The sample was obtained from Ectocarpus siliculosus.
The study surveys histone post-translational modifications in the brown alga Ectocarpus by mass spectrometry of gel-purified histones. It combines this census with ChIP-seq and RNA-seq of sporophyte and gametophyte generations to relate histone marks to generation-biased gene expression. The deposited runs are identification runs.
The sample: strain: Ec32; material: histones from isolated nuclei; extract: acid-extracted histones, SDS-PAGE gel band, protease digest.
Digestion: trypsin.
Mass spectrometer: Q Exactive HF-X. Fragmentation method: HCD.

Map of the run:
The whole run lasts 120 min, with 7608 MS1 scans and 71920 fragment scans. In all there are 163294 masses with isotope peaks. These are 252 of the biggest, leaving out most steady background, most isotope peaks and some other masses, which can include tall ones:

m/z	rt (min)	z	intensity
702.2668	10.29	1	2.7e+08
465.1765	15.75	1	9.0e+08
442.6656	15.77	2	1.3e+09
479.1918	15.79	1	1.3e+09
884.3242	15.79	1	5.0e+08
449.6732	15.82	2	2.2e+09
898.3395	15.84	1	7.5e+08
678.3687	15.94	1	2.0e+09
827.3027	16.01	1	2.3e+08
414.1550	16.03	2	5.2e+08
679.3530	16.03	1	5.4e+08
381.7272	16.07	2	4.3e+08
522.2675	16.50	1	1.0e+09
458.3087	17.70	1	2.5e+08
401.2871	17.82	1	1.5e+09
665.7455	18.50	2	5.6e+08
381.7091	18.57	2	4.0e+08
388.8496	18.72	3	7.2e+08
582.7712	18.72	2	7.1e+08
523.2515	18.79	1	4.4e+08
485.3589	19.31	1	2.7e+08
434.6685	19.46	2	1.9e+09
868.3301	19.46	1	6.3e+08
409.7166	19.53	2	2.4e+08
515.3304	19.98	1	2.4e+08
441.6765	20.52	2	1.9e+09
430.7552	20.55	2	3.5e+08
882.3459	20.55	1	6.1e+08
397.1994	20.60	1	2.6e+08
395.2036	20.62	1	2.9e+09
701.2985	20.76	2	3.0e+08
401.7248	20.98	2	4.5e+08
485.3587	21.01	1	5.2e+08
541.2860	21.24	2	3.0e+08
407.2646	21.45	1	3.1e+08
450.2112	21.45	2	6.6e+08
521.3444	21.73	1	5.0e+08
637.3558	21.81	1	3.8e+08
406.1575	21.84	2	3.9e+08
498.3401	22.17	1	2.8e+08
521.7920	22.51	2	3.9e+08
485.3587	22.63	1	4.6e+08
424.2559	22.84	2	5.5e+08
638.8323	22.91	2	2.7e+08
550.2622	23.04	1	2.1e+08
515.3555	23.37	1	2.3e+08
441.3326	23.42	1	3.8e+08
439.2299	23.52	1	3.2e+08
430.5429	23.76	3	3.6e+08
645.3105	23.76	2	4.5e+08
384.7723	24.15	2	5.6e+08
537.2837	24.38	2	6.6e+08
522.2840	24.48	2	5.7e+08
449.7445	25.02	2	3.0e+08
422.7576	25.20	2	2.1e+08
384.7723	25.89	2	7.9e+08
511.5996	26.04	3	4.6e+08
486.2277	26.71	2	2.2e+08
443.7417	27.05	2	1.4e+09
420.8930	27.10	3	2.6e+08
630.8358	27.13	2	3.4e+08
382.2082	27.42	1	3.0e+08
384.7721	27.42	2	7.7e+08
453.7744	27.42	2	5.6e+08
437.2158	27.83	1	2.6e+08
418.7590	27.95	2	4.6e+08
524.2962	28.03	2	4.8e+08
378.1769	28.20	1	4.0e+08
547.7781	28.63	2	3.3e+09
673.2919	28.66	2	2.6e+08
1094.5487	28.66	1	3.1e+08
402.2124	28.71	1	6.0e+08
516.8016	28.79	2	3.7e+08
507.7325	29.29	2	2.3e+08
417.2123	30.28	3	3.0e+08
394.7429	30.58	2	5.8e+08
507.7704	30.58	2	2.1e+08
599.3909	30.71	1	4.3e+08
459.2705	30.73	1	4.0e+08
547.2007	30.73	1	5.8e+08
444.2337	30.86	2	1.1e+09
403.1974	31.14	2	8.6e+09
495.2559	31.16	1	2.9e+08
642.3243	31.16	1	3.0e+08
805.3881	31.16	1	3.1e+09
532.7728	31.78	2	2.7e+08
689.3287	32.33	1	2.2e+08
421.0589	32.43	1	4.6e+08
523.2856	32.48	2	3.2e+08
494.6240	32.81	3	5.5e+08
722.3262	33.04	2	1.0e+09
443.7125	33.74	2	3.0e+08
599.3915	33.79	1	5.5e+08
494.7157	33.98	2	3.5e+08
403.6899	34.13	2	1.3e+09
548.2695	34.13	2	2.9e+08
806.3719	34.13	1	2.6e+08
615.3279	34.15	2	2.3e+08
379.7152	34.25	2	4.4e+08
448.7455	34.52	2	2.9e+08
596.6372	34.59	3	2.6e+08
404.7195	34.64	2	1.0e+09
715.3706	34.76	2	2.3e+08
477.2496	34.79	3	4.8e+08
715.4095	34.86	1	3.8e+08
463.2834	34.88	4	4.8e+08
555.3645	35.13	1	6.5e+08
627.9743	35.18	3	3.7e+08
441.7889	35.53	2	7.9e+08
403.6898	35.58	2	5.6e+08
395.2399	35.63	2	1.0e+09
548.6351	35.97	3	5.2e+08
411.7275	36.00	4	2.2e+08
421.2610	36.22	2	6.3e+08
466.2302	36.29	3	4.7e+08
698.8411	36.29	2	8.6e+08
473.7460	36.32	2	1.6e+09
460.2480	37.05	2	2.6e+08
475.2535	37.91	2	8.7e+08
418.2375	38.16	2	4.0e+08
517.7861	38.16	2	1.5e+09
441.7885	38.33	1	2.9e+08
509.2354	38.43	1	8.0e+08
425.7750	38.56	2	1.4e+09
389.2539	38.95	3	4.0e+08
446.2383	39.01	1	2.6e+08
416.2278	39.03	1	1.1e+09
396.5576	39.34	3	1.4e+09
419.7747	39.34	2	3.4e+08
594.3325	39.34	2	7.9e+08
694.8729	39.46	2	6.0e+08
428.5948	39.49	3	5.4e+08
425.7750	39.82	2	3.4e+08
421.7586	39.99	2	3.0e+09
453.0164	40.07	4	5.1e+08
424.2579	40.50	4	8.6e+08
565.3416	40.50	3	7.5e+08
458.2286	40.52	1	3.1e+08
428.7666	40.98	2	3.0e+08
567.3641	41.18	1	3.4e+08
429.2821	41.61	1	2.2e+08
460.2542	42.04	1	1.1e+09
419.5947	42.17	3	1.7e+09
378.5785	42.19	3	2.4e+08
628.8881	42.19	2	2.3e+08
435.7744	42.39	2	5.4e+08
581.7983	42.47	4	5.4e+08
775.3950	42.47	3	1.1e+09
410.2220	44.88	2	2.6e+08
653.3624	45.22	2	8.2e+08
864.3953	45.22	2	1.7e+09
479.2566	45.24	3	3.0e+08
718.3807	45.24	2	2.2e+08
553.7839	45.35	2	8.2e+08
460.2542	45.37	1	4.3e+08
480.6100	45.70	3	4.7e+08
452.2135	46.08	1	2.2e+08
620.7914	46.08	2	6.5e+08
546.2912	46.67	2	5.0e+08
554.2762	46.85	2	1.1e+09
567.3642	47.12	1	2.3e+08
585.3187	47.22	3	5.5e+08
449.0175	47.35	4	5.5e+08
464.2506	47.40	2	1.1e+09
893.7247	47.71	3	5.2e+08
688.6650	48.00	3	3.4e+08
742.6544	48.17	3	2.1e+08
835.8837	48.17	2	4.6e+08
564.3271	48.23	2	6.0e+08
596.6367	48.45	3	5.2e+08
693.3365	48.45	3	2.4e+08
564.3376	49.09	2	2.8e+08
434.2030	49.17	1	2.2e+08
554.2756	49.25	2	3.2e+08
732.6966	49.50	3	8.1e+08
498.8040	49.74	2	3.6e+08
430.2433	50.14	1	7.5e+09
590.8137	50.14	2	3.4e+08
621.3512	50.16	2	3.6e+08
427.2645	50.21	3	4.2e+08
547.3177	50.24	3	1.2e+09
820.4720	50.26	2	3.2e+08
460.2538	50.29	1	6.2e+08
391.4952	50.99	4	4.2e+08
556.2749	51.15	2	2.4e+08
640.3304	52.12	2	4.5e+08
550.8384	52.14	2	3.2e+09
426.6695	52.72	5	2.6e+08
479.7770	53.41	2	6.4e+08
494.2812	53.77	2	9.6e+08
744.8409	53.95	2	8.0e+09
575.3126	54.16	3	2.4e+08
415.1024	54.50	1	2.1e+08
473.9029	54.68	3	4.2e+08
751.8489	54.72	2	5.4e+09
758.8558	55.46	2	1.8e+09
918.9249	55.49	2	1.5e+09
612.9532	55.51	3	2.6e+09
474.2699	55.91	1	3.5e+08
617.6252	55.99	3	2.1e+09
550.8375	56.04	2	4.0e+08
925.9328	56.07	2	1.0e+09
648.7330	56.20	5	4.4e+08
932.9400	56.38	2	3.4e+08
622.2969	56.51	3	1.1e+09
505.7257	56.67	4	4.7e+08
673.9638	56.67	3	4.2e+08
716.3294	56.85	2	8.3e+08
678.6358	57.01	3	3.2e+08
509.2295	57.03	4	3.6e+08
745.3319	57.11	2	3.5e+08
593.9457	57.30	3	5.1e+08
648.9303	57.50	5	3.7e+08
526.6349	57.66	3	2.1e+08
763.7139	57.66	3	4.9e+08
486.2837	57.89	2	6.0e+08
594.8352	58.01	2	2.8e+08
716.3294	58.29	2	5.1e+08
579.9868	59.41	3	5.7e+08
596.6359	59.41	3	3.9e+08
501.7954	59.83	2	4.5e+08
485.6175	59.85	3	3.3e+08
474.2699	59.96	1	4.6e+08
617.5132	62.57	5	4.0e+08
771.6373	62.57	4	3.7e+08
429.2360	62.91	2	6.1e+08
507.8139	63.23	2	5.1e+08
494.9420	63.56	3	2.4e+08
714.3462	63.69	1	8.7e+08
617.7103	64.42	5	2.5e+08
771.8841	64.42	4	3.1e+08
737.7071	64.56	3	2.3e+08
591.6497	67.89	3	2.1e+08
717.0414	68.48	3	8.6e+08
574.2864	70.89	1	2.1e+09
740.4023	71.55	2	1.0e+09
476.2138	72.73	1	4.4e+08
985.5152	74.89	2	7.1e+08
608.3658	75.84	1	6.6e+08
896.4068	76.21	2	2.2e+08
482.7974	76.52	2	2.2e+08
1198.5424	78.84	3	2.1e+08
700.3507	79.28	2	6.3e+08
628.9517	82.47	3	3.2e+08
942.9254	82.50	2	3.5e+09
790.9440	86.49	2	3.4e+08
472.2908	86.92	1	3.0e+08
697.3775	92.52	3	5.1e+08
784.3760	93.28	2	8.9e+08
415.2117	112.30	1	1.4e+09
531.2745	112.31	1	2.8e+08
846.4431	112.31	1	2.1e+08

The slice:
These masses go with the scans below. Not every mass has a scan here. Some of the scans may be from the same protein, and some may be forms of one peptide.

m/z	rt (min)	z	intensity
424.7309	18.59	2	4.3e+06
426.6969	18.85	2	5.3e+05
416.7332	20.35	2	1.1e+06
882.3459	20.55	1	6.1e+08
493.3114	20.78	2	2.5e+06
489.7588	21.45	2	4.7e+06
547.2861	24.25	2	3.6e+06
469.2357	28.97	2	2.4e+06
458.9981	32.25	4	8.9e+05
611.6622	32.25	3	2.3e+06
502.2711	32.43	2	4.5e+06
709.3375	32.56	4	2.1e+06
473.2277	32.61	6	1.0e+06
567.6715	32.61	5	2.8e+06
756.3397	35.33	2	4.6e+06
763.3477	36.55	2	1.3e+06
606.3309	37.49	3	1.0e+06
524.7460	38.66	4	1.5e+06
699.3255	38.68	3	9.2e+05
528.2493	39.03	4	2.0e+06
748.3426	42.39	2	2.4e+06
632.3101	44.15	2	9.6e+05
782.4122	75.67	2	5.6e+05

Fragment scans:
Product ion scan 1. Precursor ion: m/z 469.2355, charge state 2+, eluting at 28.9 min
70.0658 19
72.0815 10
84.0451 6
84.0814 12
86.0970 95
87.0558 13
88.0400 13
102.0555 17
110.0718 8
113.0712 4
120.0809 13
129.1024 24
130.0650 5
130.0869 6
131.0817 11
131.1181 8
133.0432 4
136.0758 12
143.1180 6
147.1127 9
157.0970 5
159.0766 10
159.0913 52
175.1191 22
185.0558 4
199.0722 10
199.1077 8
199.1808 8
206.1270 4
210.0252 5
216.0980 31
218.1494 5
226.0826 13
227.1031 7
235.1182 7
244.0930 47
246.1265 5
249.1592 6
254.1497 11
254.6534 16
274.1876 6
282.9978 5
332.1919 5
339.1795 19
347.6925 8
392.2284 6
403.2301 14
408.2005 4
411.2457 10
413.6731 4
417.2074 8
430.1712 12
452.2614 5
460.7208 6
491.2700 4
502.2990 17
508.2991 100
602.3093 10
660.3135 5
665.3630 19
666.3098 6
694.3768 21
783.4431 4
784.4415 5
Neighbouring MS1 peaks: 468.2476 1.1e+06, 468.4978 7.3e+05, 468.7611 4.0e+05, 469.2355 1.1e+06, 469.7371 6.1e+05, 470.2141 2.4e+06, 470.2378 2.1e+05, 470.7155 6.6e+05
Top hit: NEWPHVR, probability 80%
Protein: Uncharacterized protein (Esi_0092_0010, D7G8U3), if the peptide is right
Peak labels: 175.1191 is y1, 274.1876 is y2, 411.2457 is y3, 508.2991 is y4, 254.6534 is y4^2, 694.3768 is y5, 347.6925 is y5^2, 244.0930 is b2, 430.1712 is b3, 491.2700 is y4-NH3, 339.1795 is y5-NH3^2, 226.0826 is b2-H2O, 87.0558 is a1, 216.0980 is a2, 460.7208 is p-NH3^2, 235.1182 is int PH, 70.0658 is imm P, 72.0815 is imm V, 84.0451 is imm E-H2O, 102.0555 is imm E, 110.0718 is imm H, 159.0913 is imm W
Likely also present: GTIYVANAK (2+, m/z 468.76): 147.1127 is y1, 159.0766 is b2, 218.1494 is y2, 332.1919 is y3, 403.2301 is y4, 502.2990 is y5, 665.3630 is y6

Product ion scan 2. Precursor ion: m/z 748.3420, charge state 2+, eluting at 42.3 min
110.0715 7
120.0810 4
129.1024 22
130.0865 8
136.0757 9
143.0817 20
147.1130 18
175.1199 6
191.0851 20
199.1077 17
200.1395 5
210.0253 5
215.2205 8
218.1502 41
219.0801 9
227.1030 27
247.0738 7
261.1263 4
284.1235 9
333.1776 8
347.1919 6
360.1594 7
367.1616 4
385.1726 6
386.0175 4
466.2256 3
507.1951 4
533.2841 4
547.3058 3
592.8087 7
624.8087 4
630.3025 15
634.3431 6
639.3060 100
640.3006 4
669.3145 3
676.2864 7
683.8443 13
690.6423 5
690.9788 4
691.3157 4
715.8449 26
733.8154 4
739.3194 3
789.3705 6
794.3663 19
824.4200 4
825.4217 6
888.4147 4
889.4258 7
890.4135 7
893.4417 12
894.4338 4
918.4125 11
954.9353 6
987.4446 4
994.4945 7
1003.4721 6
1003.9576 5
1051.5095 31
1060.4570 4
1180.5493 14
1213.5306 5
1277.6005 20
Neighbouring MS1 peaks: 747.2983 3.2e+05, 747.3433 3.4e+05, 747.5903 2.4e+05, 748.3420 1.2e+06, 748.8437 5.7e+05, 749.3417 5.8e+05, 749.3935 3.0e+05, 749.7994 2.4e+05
Top hit: SMPEGTVC[Carbamidomethyl]SSIEAK, probability 99%
Protein: Uncharacterized protein (Esi_0092_0010, D7G8U3)
Peak labels: 147.1130 is y1, 218.1502 is y2, 347.1919 is y3, 547.3058 is y5, 634.3431 is y6, 794.3663 is y7, 893.4417 is y8, 994.4945 is y9, 1051.5095 is y10, 1180.5493 is y11, 1277.6005 is y12, 639.3060 is y12^2, 219.0801 is b2, 129.1024 is y1-H2O, 130.0865 is y1-NH3, 200.1395 is y2-H2O, 630.3025 is y12-H2O^2, 191.0851 is a2, 199.1077 is int PE-CO, 227.1030 is int PE, 284.1235 is int PEG, 385.1726 is int PEGT

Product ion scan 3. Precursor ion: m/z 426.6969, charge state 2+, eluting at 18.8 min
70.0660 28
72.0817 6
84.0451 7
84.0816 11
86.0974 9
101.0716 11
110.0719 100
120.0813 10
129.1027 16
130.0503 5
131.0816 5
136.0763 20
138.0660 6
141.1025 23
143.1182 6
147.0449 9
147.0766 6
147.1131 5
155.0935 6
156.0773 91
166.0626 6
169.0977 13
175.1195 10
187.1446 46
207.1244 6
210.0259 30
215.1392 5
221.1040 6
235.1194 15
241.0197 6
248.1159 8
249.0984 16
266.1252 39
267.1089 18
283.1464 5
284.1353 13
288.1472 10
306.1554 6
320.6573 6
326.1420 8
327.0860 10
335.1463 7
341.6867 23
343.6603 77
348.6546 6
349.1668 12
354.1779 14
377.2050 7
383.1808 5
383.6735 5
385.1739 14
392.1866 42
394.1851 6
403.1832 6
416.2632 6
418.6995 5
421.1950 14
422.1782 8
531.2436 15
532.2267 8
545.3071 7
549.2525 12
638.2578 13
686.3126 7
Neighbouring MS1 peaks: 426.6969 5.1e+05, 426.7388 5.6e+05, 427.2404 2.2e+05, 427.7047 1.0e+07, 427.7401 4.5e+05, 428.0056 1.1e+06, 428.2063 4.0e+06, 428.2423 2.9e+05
Top hit: unidentified

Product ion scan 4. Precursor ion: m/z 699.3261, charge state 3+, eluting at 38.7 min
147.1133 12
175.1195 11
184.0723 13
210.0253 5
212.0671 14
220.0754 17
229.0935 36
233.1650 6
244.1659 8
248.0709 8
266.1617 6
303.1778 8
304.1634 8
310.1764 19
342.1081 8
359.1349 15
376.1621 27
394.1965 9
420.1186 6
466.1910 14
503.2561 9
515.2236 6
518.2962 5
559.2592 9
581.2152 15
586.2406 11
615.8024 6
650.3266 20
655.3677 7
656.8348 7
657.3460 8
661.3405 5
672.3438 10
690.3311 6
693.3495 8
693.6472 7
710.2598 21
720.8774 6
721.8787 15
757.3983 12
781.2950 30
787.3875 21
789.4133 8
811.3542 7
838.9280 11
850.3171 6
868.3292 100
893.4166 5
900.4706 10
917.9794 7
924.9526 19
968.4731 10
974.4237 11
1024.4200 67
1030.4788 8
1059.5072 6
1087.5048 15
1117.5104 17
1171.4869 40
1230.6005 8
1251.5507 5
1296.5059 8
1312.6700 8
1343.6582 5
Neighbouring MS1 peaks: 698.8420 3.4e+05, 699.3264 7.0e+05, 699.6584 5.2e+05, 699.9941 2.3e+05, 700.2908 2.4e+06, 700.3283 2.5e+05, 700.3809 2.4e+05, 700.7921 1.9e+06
Top hit: C[Carbamidomethyl]SGDYAVLISHDEEKGTSK, probability 99%
Protein: Uncharacterized protein (Esi_0092_0010, D7G8U3)
Peak labels: 147.1133 is y1, 893.4166 is y8, 1030.4788 is y9, 1117.5104 is y10, 559.2592 is y10^2, 1230.6005 is y11, 615.8024 is y11^2, 672.3438 is y12^2, 721.8787 is y13^2, 757.3983 is y14^2, 838.9280 is y15^2, 924.9526 is y17^2, 968.4731 is y18^2, 248.0709 is b2, 420.1186 is b4, 220.0754 is a2, 693.6472 is p-NH3^3

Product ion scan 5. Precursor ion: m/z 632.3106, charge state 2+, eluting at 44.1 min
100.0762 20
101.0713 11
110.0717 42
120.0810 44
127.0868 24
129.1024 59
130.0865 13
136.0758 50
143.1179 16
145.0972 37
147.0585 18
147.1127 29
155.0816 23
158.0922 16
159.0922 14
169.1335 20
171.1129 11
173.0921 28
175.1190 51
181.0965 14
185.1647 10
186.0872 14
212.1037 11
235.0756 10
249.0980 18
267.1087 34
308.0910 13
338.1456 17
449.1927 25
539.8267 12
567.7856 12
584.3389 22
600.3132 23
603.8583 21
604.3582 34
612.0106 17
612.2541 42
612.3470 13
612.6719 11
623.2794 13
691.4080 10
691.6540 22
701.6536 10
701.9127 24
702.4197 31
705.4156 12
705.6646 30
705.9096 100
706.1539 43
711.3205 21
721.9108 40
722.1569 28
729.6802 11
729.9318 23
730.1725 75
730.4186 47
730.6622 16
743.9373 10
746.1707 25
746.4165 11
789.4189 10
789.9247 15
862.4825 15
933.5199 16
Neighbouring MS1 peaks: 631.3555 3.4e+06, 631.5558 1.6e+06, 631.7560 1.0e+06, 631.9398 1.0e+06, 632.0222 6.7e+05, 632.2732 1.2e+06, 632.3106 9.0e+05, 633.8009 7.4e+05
Top hit: not identified

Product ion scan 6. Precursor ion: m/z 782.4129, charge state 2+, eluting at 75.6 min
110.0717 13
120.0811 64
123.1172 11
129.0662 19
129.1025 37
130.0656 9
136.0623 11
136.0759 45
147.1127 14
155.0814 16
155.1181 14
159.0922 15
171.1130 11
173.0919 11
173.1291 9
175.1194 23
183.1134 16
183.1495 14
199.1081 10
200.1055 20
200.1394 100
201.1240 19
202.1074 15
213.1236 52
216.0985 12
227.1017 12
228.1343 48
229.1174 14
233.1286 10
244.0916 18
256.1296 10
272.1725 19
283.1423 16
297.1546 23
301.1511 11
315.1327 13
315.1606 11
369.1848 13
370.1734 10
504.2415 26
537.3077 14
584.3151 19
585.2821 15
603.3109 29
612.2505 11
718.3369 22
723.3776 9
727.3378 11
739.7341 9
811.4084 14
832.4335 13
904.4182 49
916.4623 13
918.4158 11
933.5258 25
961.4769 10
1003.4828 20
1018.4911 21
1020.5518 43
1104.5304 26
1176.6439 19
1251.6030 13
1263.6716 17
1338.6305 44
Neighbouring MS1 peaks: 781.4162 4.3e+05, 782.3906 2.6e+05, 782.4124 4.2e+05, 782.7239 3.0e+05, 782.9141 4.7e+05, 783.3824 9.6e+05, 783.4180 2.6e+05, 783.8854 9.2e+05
Top hit: GAATSGVSPLWTAFAK, probability 99%
Protein: Uncharacterized protein (Esi_0122_0034, D7FIL8)
Peak labels: 147.1127 is y1, 537.3077 is y5, 723.3776 is y6, 933.5258 is y8, 1020.5518 is y9, 1176.6439 is y11, 1263.6716 is y12, 129.0662 is b2, 200.1055 is b3, 301.1511 is b4, 129.1025 is y1-H2O, 200.1394 is y2-H2O, 201.1240 is y2-NH3, 283.1423 is b4-H2O, 370.1734 is b5-H2O, 120.0811 is imm F, 159.0922 is imm W
Likely also present: NISFTVWDVGGQDK (2+, m/z 783.38): 228.1343 is b2, 504.2415 is y5, 603.3109 is y6, 718.3369 is y7, 904.4182 is y8, 1003.4828 is y9, 1104.5304 is y10, 1251.6030 is y11, 1338.6305 is y12

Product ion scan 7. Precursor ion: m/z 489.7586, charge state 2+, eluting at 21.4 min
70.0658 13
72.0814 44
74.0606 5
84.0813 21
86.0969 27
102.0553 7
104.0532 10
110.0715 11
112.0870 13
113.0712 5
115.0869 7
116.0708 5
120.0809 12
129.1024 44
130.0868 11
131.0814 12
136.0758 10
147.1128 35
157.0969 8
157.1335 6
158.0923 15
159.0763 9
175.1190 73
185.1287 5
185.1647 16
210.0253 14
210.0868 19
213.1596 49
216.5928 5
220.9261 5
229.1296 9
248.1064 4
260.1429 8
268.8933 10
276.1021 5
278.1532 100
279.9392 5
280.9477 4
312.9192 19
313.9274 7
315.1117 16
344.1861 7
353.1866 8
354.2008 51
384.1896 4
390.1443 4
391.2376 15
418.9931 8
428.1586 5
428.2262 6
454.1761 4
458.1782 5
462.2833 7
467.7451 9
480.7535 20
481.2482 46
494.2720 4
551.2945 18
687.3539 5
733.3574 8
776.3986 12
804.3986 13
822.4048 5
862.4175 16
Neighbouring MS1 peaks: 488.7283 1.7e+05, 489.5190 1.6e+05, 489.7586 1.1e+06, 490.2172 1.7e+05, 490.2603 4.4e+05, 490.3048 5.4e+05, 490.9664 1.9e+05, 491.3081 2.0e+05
Top hit: VGDRGTFAR, probability 99%
Protein: Uncharacterized protein (Esi_0092_0010, D7G8U3)
Peak labels: 175.1190 is y1, 494.2720 is y4, 551.2945 is y5, 354.2008 is y6^2, 157.0969 is b2, 428.2262 is b4, 733.3574 is b7, 804.3986 is b8, 158.0923 is y1-NH3, 229.1296 is y2-NH3, 862.4175 is y8-NH3, 129.1024 is a2, 480.7535 is p-H2O^2, 481.2482 is p-NH3^2, 72.0814 is imm V, 74.0606 is imm T, 112.0870 is imm R-NH3, 120.0809 is imm F

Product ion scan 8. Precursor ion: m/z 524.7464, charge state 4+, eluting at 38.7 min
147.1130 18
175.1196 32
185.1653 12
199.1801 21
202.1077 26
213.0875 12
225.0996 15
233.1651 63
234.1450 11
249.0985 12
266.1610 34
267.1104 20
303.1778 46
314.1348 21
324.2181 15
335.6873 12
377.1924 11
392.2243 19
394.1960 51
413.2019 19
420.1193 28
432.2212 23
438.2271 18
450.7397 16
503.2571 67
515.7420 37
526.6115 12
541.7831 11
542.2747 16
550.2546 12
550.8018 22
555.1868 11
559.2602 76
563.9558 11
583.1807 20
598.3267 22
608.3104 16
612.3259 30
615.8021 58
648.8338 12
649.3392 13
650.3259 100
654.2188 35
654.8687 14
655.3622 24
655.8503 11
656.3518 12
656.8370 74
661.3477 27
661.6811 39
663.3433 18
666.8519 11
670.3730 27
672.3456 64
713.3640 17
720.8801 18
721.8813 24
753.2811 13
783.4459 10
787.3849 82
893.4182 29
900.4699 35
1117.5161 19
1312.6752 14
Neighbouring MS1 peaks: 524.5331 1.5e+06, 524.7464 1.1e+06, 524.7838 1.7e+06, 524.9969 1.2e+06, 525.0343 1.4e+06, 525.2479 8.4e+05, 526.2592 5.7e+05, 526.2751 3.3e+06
The same neutral mass as scan 4, at another charge and at about the same time. Shared peaks include scan 4's b4, y1, y8, y10, y10^2, y11^2, y12^2 and y13^2.
Top hit: C[Carbamidomethyl]SGDYAVLISHDEEKGTSK, probability 99%
Protein: Uncharacterized protein (Esi_0092_0010, D7G8U3)
Peak labels: 147.1130 is y1, 234.1450 is y2, 893.4182 is y8, 515.7420 is y9^2, 1117.5161 is y10, 559.2602 is y10^2, 615.8021 is y11^2, 672.3456 is y12^2, 721.8813 is y13^2, 420.1193 is b4, 583.1807 is b5, 654.2188 is b6, 753.2811 is b7, 550.2546 is y10-H2O^2, 663.3433 is y12-H2O^2, 713.3640 is y13-NH3^2, 555.1868 is a5
Likely also present: LFKEHKPDTVIHFAEQR (4+, m/z 524.53): 175.1196 is y1, 303.1778 is y2, 432.2212 is y3, 503.2571 is y4, 650.3259 is y5, 787.3849 is y6, 900.4699 is y7

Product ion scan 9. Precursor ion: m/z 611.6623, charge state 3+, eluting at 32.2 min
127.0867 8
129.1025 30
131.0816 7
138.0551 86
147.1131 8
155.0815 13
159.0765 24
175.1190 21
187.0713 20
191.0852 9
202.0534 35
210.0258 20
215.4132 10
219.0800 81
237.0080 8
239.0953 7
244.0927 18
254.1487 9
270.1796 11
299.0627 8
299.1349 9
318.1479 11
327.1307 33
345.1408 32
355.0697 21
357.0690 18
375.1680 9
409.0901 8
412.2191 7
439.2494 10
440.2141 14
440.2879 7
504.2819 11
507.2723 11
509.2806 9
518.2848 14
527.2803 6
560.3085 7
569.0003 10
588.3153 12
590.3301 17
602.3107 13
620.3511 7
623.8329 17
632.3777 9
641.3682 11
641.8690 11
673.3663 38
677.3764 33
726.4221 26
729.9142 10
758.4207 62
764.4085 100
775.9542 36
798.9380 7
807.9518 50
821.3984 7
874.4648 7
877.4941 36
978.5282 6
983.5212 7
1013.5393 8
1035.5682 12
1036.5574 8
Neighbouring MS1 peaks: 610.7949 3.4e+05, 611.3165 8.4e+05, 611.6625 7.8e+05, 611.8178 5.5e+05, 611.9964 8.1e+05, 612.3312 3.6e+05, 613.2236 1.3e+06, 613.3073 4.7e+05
Top hit: AM[Oxidation]VGIVAGGGRTDKPM[Oxidation]LK, probability 99%
Protein: Uncharacterized protein (Esi_0092_0010, D7G8U3)
Peak labels: 147.1131 is y1, 504.2819 is y4, 632.3777 is y5, 588.3153 is y11^2, 623.8329 is y12^2, 673.3663 is y13^2, 729.9142 is y14^2, 758.4207 is y15^2, 807.9518 is y16^2, 219.0800 is b2, 318.1479 is b3, 375.1680 is b4, 129.1025 is y1-H2O, 440.2879 is y4-CH4SO, 641.3682 is y13-CH4SO^2, 726.4221 is y15-CH4SO^2, 775.9542 is y16-CH4SO^2, 798.9380 is y16-H2O^2, 155.0815 is b2-CH4SO, 254.1487 is b3-CH4SO, 191.0852 is a2, 590.3301 is p-CH4SO^3, 270.1796 is int VGI, 641.8690 is y13-CH4SO^2 isotope
Likely also present: DAGTISGMSVKR (2+, m/z 611.32): 175.1190 is y1, 187.0713 is b2, 244.0927 is b3, 345.1408 is b4, 620.3511 is y5, 677.3764 is y6, 764.4085 is y7, 877.4941 is y8, 1035.5682 is y10

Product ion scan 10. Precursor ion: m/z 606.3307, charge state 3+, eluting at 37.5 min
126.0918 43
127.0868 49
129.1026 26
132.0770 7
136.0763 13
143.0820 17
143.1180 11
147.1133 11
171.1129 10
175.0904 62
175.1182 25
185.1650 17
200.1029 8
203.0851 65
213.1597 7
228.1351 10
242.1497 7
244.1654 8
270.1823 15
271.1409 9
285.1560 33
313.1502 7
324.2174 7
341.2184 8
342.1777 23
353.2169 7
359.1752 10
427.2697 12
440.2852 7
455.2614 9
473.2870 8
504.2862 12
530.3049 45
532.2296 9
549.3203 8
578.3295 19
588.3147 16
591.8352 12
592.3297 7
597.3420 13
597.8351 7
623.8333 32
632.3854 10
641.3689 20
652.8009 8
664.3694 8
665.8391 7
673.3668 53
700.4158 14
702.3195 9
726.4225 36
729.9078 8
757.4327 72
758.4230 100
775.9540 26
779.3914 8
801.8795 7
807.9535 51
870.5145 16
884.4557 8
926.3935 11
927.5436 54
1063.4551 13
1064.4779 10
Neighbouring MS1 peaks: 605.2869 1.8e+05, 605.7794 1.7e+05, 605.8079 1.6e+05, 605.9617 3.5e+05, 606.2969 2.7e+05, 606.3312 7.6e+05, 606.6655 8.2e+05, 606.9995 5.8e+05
Against scan 9, this peptide measures about 15.99 Da lighter. Recurring here: that scan's y4, y5, y11^2, y12^2, y13^2, y14^2, y15^2 and y16^2. Moved by the same mass: scan 9's b2 to 203.0851, b4 to 359.1752.
Top hit: AMVGIVAGGGRTDKPM[Oxidation]LK, probability 99%
Protein: Uncharacterized protein (Esi_0092_0010, D7G8U3)
Peak labels: 147.1133 is y1, 504.2862 is y4, 632.3854 is y5, 588.3147 is y11^2, 623.8333 is y12^2, 673.3668 is y13^2, 729.9078 is y14^2, 758.4230 is y15^2, 807.9535 is y16^2, 203.0851 is b2, 359.1752 is b4, 779.3914 is b16^2, 129.1026 is y1-H2O, 440.2852 is y4-CH4SO, 591.8352 is y12-CH4SO^2, 641.3689 is y13-CH4SO^2, 726.4225 is y15-CH4SO^2, 775.9540 is y16-CH4SO^2, 175.0904 is a2, 228.1351 is int VAG, 270.1823 is int VGI, 285.1560 is int VAGG, 341.2184 is int GIVA

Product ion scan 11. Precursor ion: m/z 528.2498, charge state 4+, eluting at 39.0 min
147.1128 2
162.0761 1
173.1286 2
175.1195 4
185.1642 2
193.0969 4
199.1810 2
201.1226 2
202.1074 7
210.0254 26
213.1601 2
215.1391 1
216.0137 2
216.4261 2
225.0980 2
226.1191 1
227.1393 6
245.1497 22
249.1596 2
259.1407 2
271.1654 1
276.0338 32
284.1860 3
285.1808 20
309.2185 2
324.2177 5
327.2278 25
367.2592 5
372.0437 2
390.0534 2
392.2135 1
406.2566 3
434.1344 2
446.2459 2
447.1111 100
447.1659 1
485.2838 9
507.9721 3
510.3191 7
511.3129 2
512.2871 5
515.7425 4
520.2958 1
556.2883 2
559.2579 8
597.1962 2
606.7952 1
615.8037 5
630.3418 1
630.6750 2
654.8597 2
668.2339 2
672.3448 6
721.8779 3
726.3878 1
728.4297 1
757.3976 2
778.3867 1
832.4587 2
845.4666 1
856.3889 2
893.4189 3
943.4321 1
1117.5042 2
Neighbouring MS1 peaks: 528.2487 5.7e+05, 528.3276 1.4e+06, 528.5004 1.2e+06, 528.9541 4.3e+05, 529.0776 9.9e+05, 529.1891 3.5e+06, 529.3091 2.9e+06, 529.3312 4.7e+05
Top hit: C[Propionamide]SGDYAVLISHDEEKGTSK, probability 35%
Protein: Uncharacterized protein (Esi_0092_0010, D7G8U3), if the peptide is right
Peak labels: 147.1128 is y1, 392.2135 is y4, 778.3867 is y7, 893.4189 is y8, 515.7425 is y9^2, 1117.5042 is y10, 559.2579 is y10^2, 615.8037 is y11^2, 672.3448 is y12^2, 721.8779 is y13^2, 757.3976 is y14^2, 434.1344 is b4, 597.1962 is b5, 668.2339 is b6, 606.7952 is y11-H2O^2

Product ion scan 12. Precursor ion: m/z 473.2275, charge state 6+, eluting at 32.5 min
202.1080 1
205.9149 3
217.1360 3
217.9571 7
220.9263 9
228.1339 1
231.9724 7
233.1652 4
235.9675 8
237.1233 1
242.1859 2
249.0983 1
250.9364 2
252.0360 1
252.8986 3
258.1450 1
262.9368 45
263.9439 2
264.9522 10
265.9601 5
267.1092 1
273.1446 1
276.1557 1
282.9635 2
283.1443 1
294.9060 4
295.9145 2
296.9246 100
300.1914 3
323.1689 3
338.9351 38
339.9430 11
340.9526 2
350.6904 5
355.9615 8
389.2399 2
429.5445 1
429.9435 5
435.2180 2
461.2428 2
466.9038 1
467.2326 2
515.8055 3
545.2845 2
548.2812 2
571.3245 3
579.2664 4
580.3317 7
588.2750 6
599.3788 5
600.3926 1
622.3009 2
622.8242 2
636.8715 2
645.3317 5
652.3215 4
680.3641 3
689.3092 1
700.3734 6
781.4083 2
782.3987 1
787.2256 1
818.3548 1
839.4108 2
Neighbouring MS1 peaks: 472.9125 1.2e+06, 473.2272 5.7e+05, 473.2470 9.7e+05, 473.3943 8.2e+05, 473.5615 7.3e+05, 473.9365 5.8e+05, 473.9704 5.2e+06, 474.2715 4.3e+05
Top hit: GVAM[Oxidation]NPVEHPFGGGNHQHIGHPSTANR, probability 90%
Protein: Uncharacterized protein (Esi_0092_0010, D7G8U3)
Peak labels: 461.2428 is y4, 548.2812 is y5, 645.3317 is y6, 323.1689 is y6^2, 782.3987 is y7, 839.4108 is y8, 545.2845 is y10^2, 228.1339 is b3

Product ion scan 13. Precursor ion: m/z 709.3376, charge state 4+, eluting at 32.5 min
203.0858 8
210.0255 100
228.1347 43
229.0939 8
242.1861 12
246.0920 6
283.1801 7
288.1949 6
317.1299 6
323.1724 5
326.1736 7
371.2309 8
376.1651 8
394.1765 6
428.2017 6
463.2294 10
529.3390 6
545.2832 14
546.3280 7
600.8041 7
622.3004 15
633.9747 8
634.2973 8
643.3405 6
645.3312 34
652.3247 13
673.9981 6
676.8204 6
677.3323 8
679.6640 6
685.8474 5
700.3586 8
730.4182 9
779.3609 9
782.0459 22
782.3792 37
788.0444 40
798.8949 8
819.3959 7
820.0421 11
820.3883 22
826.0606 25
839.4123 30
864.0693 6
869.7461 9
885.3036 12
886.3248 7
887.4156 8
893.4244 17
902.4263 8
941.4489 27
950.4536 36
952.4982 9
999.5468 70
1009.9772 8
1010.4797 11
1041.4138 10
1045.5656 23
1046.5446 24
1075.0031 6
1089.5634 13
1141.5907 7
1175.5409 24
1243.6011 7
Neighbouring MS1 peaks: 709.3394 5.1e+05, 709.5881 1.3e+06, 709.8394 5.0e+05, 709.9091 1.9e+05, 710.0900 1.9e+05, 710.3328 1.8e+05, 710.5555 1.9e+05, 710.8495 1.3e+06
Same neutral mass as scan 12, at another charge and at about the same time. Recurring here: scan 12's b3, y6, y6^2, y8 and y10^2.
Top hit: GVAM[Oxidation]NPVEHPFGGGNHQHIGHPSTANR, probability 85%
Protein: Uncharacterized protein (Esi_0092_0010, D7G8U3)
Peak labels: 645.3312 is y6, 323.1724 is y6^2, 782.3792 is y7, 839.4123 is y8, 952.4982 is y9, 1089.5634 is y10, 545.2832 is y10^2, 820.3883 is y16^2, 869.7461 is y24^3, 893.4244 is y25^3, 228.1347 is b3, 887.4156 is b26^3, 600.8041 is y11-NH3^2, 229.0939 is int GGN, 326.1736 is int PVE, 463.2294 is int PVEH

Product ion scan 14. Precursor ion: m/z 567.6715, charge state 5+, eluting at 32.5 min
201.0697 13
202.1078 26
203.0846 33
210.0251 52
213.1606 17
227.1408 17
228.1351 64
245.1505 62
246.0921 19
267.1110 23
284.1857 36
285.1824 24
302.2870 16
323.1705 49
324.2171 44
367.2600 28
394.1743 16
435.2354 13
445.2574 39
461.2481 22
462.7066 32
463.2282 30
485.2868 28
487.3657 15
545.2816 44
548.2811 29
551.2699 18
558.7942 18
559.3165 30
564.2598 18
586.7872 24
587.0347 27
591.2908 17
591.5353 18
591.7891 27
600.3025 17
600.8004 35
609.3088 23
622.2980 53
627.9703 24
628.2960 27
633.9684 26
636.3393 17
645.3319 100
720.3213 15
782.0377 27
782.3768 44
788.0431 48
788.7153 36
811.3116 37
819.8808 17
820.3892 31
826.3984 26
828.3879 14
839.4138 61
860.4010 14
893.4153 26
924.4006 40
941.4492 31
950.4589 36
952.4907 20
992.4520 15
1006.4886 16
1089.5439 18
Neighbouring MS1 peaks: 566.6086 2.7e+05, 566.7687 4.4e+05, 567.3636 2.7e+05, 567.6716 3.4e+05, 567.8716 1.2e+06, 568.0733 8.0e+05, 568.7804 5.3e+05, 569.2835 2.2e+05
Same neutral mass as scan 13, in a different charge state and at about the same time. The peaks in common include that scan's y6^2, y7, y8, y9, y10, y10^2, y16^2 and y25^3.
Top hit: GVAM[Oxidation]NPVEHPFGGGNHQHIGHPSTANR, probability 90%
Protein: Uncharacterized protein (Esi_0092_0010, D7G8U3)
Peak labels: 461.2481 is y4, 548.2811 is y5, 645.3319 is y6, 323.1705 is y6^2, 782.3768 is y7, 839.4138 is y8, 952.4907 is y9, 1089.5439 is y10, 545.2816 is y10^2, 609.3088 is y11^2, 820.3892 is y16^2, 893.4153 is y25^3, 228.1351 is b3, 628.2960 is b18^3, 600.3025 is y11-H2O^2, 600.8004 is y11-NH3^2, 564.2598 is p-NH3^5, 463.2282 is int PVEH

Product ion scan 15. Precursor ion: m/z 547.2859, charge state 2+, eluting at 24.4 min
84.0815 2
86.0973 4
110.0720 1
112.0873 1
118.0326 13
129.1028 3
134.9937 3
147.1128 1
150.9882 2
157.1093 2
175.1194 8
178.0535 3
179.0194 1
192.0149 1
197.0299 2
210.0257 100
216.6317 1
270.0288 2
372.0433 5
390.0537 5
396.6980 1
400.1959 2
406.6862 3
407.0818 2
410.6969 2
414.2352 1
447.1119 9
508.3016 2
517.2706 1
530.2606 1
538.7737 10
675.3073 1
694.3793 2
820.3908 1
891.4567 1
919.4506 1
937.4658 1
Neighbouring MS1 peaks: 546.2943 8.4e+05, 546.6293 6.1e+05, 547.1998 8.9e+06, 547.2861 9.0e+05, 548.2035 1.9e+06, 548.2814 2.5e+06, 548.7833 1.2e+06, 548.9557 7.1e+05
Top hit: RNEWPHVR, probability 99%
Protein: Uncharacterized protein (Esi_0092_0010, D7G8U3)
Peak labels: 175.1194 is y1, 508.3016 is y4, 694.3793 is y5, 937.4658 is y7, 400.1959 is b3, 820.3908 is b6, 410.6969 is b6^2, 919.4506 is b7, 157.1093 is y1-H2O, 891.4567 is a7, 538.7737 is p-NH3^2, 110.0720 is imm H, 112.0873 is imm R-NH3

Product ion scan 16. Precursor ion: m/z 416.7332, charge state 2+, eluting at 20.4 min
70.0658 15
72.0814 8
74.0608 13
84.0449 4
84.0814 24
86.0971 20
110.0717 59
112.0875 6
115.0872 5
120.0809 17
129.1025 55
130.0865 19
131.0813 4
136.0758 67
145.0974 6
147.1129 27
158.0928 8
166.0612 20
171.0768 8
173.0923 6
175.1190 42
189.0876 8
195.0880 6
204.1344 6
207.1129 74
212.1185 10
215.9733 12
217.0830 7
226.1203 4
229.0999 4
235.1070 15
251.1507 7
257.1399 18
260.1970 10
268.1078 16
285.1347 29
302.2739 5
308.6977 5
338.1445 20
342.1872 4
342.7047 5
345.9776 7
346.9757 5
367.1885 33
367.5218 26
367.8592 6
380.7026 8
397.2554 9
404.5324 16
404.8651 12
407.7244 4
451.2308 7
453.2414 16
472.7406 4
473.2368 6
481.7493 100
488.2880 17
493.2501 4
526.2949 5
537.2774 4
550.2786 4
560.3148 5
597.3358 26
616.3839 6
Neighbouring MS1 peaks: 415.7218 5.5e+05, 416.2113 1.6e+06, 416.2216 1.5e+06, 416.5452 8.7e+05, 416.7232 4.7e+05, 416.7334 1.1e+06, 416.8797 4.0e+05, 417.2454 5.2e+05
Top hit: TDKPMLK, probability 90%
Protein: Uncharacterized protein (Esi_0092_0010, D7G8U3)
Peak labels: 147.1129 is y1, 260.1970 is y2, 488.2880 is y4, 616.3839 is y5, 308.6977 is y5^2, 217.0830 is b2, 129.1025 is y1-H2O, 130.0865 is y1-NH3, 74.0608 is a1, 189.0876 is a2, 407.7244 is p-H2O^2, 70.0658 is imm P, 84.0814 is imm K-NH3, 86.0971 is imm L/I

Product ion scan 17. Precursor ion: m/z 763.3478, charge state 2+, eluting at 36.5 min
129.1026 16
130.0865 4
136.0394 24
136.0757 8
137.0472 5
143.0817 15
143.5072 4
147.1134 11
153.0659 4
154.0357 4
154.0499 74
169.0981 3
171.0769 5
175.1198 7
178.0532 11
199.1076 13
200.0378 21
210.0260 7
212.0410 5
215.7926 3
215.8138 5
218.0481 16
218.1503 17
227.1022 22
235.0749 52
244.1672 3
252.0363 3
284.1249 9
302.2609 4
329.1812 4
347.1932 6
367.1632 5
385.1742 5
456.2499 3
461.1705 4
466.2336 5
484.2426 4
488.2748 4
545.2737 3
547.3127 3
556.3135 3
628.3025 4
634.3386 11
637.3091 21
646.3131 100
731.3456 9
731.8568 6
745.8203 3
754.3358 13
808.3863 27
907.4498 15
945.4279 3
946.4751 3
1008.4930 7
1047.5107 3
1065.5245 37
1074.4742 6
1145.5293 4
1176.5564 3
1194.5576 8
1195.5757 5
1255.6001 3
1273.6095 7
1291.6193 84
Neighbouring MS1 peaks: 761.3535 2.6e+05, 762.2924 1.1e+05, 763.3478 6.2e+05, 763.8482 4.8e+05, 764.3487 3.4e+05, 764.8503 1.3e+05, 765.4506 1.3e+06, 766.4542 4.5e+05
Against scan 2, the neutral mass is about 30.01 Da heavier. The peaks in common include scan 2's y1, y2, y3, y5 and y6.
Top hit: SM[Oxidation]PEGTVC[Propionamide]SSIEAK, probability 90%
Protein: Uncharacterized protein (Esi_0092_0010, D7G8U3)
Peak labels: 147.1134 is y1, 218.1503 is y2, 347.1932 is y3, 547.3127 is y5, 634.3386 is y6, 808.3863 is y7, 907.4498 is y8, 1008.4930 is y9, 1065.5245 is y10, 1194.5576 is y11, 1291.6193 is y12, 646.3131 is y12^2, 235.0749 is b2, 461.1705 is b4, 129.1026 is y1-H2O, 130.0865 is y1-NH3, 329.1812 is y3-H2O, 1047.5107 is y10-H2O, 1176.5564 is y11-H2O, 1273.6095 is y12-H2O, 637.3091 is y12-H2O^2, 171.0769 is b2-CH4SO, 731.3456 is p-CH4SO^2, 754.3358 is p-H2O^2, 199.1076 is int PE-CO, 227.1022 is int PE, 284.1249 is int PEG, 385.1742 is int PEGT, 484.2426 is int PEGTV

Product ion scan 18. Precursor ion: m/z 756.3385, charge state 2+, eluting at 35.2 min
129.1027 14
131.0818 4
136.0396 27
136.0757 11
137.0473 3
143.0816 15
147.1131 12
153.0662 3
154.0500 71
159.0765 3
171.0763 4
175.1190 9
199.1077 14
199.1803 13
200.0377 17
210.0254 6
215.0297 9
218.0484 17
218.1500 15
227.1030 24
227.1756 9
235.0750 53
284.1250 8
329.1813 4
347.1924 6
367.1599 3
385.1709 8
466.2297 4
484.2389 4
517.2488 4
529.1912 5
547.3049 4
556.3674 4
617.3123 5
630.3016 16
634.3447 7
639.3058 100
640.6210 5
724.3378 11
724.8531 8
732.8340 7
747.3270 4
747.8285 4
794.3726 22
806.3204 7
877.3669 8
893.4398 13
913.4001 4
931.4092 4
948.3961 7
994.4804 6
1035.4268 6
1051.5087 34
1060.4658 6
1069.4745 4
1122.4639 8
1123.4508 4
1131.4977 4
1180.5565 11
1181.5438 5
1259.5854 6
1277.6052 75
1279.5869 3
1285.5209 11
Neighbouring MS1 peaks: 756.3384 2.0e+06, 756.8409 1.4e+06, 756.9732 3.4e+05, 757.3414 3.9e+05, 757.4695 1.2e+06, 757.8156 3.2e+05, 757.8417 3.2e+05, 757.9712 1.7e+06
Relative to scan 17, this peptide measures about 14.02 Da lighter. Recurring here: scan 17's b2, y1, y2, y3, y5 and y6. Moved by the same mass: scan 17's y7 to 794.3726, y8 to 893.4398, y9 to 994.4804, y10 to 1051.5087, y11 to 1180.5565.
Top hit: SM[Oxidation]PEGTVC[Carbamidomethyl]SSIEAK, probability 99%
Protein: Uncharacterized protein (Esi_0092_0010, D7G8U3)
Peak labels: 147.1131 is y1, 218.1500 is y2, 347.1924 is y3, 547.3049 is y5, 634.3447 is y6, 794.3726 is y7, 893.4398 is y8, 994.4804 is y9, 1051.5087 is y10, 1180.5565 is y11, 1277.6052 is y12, 639.3058 is y12^2, 235.0750 is b2, 129.1027 is y1-H2O, 329.1813 is y3-H2O, 617.3123 is y6-NH3, 517.2488 is y10-H2O^2, 1259.5854 is y12-H2O, 630.3016 is y12-H2O^2, 171.0763 is b2-CH4SO, 724.3378 is p-CH4SO^2, 747.3270 is p-H2O^2, 747.8285 is p-NH3^2, 131.0818 is int GT-CO, 159.0765 is int GT, 199.1077 is int PE-CO, 227.1030 is int PE, 284.1250 is int PEG, 385.1709 is int PEGT, 484.2389 is int PEGTV

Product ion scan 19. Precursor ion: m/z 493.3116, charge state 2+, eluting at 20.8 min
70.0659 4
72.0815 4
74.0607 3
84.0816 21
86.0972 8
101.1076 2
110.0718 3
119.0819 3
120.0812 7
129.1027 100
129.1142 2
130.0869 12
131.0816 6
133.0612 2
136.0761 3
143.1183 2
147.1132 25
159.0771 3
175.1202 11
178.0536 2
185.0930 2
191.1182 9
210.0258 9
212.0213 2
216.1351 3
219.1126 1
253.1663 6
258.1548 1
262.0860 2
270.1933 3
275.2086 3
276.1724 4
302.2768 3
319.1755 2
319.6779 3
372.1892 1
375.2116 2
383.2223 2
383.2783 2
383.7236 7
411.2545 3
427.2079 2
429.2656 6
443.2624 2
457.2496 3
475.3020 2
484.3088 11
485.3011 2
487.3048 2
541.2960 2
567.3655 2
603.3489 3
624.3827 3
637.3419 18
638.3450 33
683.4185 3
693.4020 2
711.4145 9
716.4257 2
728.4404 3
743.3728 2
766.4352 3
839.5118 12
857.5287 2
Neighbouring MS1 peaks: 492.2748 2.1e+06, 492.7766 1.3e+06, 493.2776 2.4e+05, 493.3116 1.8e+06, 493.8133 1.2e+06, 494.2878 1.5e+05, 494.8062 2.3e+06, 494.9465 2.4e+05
Top hit: LRLPSGSKK, probability 85%
Protein: Uncharacterized protein (Esi_0092_0010, D7G8U3)
Peak labels: 147.1132 is y1, 275.2086 is y2, 603.3489 is y6, 716.4257 is y7, 270.1933 is b2, 383.2783 is b3, 567.3655 is b5, 624.3827 is b6, 711.4145 is b7, 839.5118 is b8, 129.1027 is y1-H2O, 130.0869 is y1-NH3, 253.1663 is b2-NH3, 693.4020 is b7-H2O, 411.2545 is b8-H2O^2, 683.4185 is a7, 484.3088 is p-H2O^2, 70.0659 is imm P, 84.0816 is imm K-NH3, 86.0972 is imm L/I, 101.1076 is imm K, 129.1142 is imm R

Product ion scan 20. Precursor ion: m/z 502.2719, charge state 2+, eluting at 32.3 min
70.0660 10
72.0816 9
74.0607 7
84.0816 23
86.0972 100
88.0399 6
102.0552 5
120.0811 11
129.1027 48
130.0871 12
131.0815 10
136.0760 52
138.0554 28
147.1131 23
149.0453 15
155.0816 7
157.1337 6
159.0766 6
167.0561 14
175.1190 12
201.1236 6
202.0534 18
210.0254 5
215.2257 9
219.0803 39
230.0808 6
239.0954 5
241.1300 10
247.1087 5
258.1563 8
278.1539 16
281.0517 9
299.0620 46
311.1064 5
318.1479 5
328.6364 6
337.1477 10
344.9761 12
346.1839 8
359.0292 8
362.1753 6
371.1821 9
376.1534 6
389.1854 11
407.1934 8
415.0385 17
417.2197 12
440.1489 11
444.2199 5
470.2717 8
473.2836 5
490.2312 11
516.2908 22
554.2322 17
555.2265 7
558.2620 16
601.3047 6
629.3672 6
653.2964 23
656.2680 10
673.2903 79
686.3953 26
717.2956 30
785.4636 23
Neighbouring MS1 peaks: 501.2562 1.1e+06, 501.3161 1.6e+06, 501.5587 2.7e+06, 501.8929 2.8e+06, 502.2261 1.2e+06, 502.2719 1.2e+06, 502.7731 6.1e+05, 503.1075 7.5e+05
Top hit: AM[Oxidation]VGIVAGGGR, probability 99%
Protein: Uncharacterized protein (Esi_0092_0010, D7G8U3)
Peak labels: 175.1190 is y1, 346.1839 is y4, 417.2197 is y5, 516.2908 is y6, 629.3672 is y7, 686.3953 is y8, 785.4636 is y9, 219.0803 is b2, 318.1479 is b3, 155.0816 is b2-CH4SO, 470.2717 is p-CH4SO^2, 72.0816 is imm V, 86.0972 is imm L/I
Likely also present: TREGNDLYM[Oxidation]EMK (3+, m/z 501.56): 147.1131 is y1, 258.1563 is b2, 278.1539 is y2, 407.1934 is y3, 444.2199 is b4, 554.2322 is y4, 558.2620 is b5, 673.2903 is b6, 717.2956 is y5

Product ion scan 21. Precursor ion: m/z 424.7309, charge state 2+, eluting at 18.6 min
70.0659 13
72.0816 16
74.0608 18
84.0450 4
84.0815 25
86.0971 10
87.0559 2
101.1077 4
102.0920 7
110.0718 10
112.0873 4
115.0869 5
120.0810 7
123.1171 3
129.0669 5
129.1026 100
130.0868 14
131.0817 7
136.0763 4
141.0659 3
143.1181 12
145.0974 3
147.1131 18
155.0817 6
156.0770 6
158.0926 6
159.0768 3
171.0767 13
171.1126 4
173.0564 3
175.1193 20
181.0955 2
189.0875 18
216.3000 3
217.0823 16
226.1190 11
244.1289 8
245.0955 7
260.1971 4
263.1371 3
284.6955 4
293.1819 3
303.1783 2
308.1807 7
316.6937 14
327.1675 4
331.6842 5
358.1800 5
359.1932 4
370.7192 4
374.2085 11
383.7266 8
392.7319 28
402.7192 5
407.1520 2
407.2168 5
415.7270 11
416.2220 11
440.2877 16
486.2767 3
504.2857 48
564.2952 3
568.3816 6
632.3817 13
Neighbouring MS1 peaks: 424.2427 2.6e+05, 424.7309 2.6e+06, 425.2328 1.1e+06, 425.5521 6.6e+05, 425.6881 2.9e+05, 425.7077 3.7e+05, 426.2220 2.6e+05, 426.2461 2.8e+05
Relative to scan 16, this peptide measures about 16.00 Da heavier. The peaks in common include that scan's b2, y1 and y2. Moved by the same mass, divided by the ion's charge: that scan's y4 to 504.2857, y5 to 632.3817, y5^2 to 316.6937.
Top hit: TDKPM[Oxidation]LK, probability 99%
Protein: Uncharacterized protein (Esi_0092_0010, D7G8U3)
Peak labels: 147.1131 is y1, 260.1971 is y2, 504.2857 is y4, 632.3817 is y5, 316.6937 is y5^2, 374.2085 is y6^2, 217.0823 is b2, 129.1026 is y1-H2O, 130.0868 is y1-NH3, 440.2877 is y4-CH4SO, 486.2767 is y4-H2O, 568.3816 is y5-CH4SO, 284.6955 is y5-CH4SO^2, 308.1807 is y5-NH3^2, 327.1675 is b3-H2O, 74.0608 is a1, 189.0875 is a2, 392.7319 is p-CH4SO^2, 415.7270 is p-H2O^2, 416.2220 is p-NH3^2, 358.1800 is int PM[Oxidation]L, 70.0659 is imm P, 84.0815 is imm K-NH3, 86.0971 is imm L/I, 101.1077 is imm K

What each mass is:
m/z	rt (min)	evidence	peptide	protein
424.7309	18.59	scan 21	TDKPM[Oxidation]LK	Uncharacterized protein (D7G8U3)
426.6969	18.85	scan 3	unknown	-
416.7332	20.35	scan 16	TDKPMLK	Uncharacterized protein (D7G8U3)
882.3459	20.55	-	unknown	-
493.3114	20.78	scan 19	LRLPSGSKK	Uncharacterized protein (D7G8U3)
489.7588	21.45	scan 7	VGDRGTFAR	Uncharacterized protein (D7G8U3)
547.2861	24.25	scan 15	RNEWPHVR	Uncharacterized protein (D7G8U3)
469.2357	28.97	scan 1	NEWPHVR (uncertain)	Uncharacterized protein (D7G8U3), if the peptide is right
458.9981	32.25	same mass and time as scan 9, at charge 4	AM[Oxidation]VGIVAGGGRTDKPM[Oxidation]LK	Uncharacterized protein (D7G8U3)
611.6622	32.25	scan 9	AM[Oxidation]VGIVAGGGRTDKPM[Oxidation]LK	Uncharacterized protein (D7G8U3)
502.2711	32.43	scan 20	AM[Oxidation]VGIVAGGGR	Uncharacterized protein (D7G8U3)
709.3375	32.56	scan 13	GVAM[Oxidation]NPVEHPFGGGNHQHIGHPSTANR	Uncharacterized protein (D7G8U3)
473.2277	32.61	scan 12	GVAM[Oxidation]NPVEHPFGGGNHQHIGHPSTANR	Uncharacterized protein (D7G8U3)
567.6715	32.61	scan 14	GVAM[Oxidation]NPVEHPFGGGNHQHIGHPSTANR	Uncharacterized protein (D7G8U3)
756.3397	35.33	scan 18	SM[Oxidation]PEGTVC[Carbamidomethyl]SSIEAK	Uncharacterized protein (D7G8U3)
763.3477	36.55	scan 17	SM[Oxidation]PEGTVC[Propionamide]SSIEAK	Uncharacterized protein (D7G8U3)
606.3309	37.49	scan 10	AMVGIVAGGGRTDKPM[Oxidation]LK	Uncharacterized protein (D7G8U3)
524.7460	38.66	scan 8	C[Carbamidomethyl]SGDYAVLISHDEEKGTSK	Uncharacterized protein (D7G8U3)
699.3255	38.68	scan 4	C[Carbamidomethyl]SGDYAVLISHDEEKGTSK	Uncharacterized protein (D7G8U3)
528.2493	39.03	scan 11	C[Propionamide]SGDYAVLISHDEEKGTSK (only a guess)	Uncharacterized protein (D7G8U3), if the peptide is right
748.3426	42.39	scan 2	SMPEGTVC[Carbamidomethyl]SSIEAK	Uncharacterized protein (D7G8U3)
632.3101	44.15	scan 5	unknown	-
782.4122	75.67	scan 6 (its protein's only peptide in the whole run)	GAATSGVSPLWTAFAK	Uncharacterized protein (D7FIL8) (rests on one peptide)

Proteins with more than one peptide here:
- Scans 2, 4, 7, 8, 9, 10, 12, 13, 14, 15, 16, 17, 18, 19, 20 and 21: 9 peptides of Uncharacterized protein (Esi_0092_0010, D7G8U3). These scans cover residues 106-156, 164-181 and 193-227 of its 254 residues. Scans 1 and 11 may belong here too.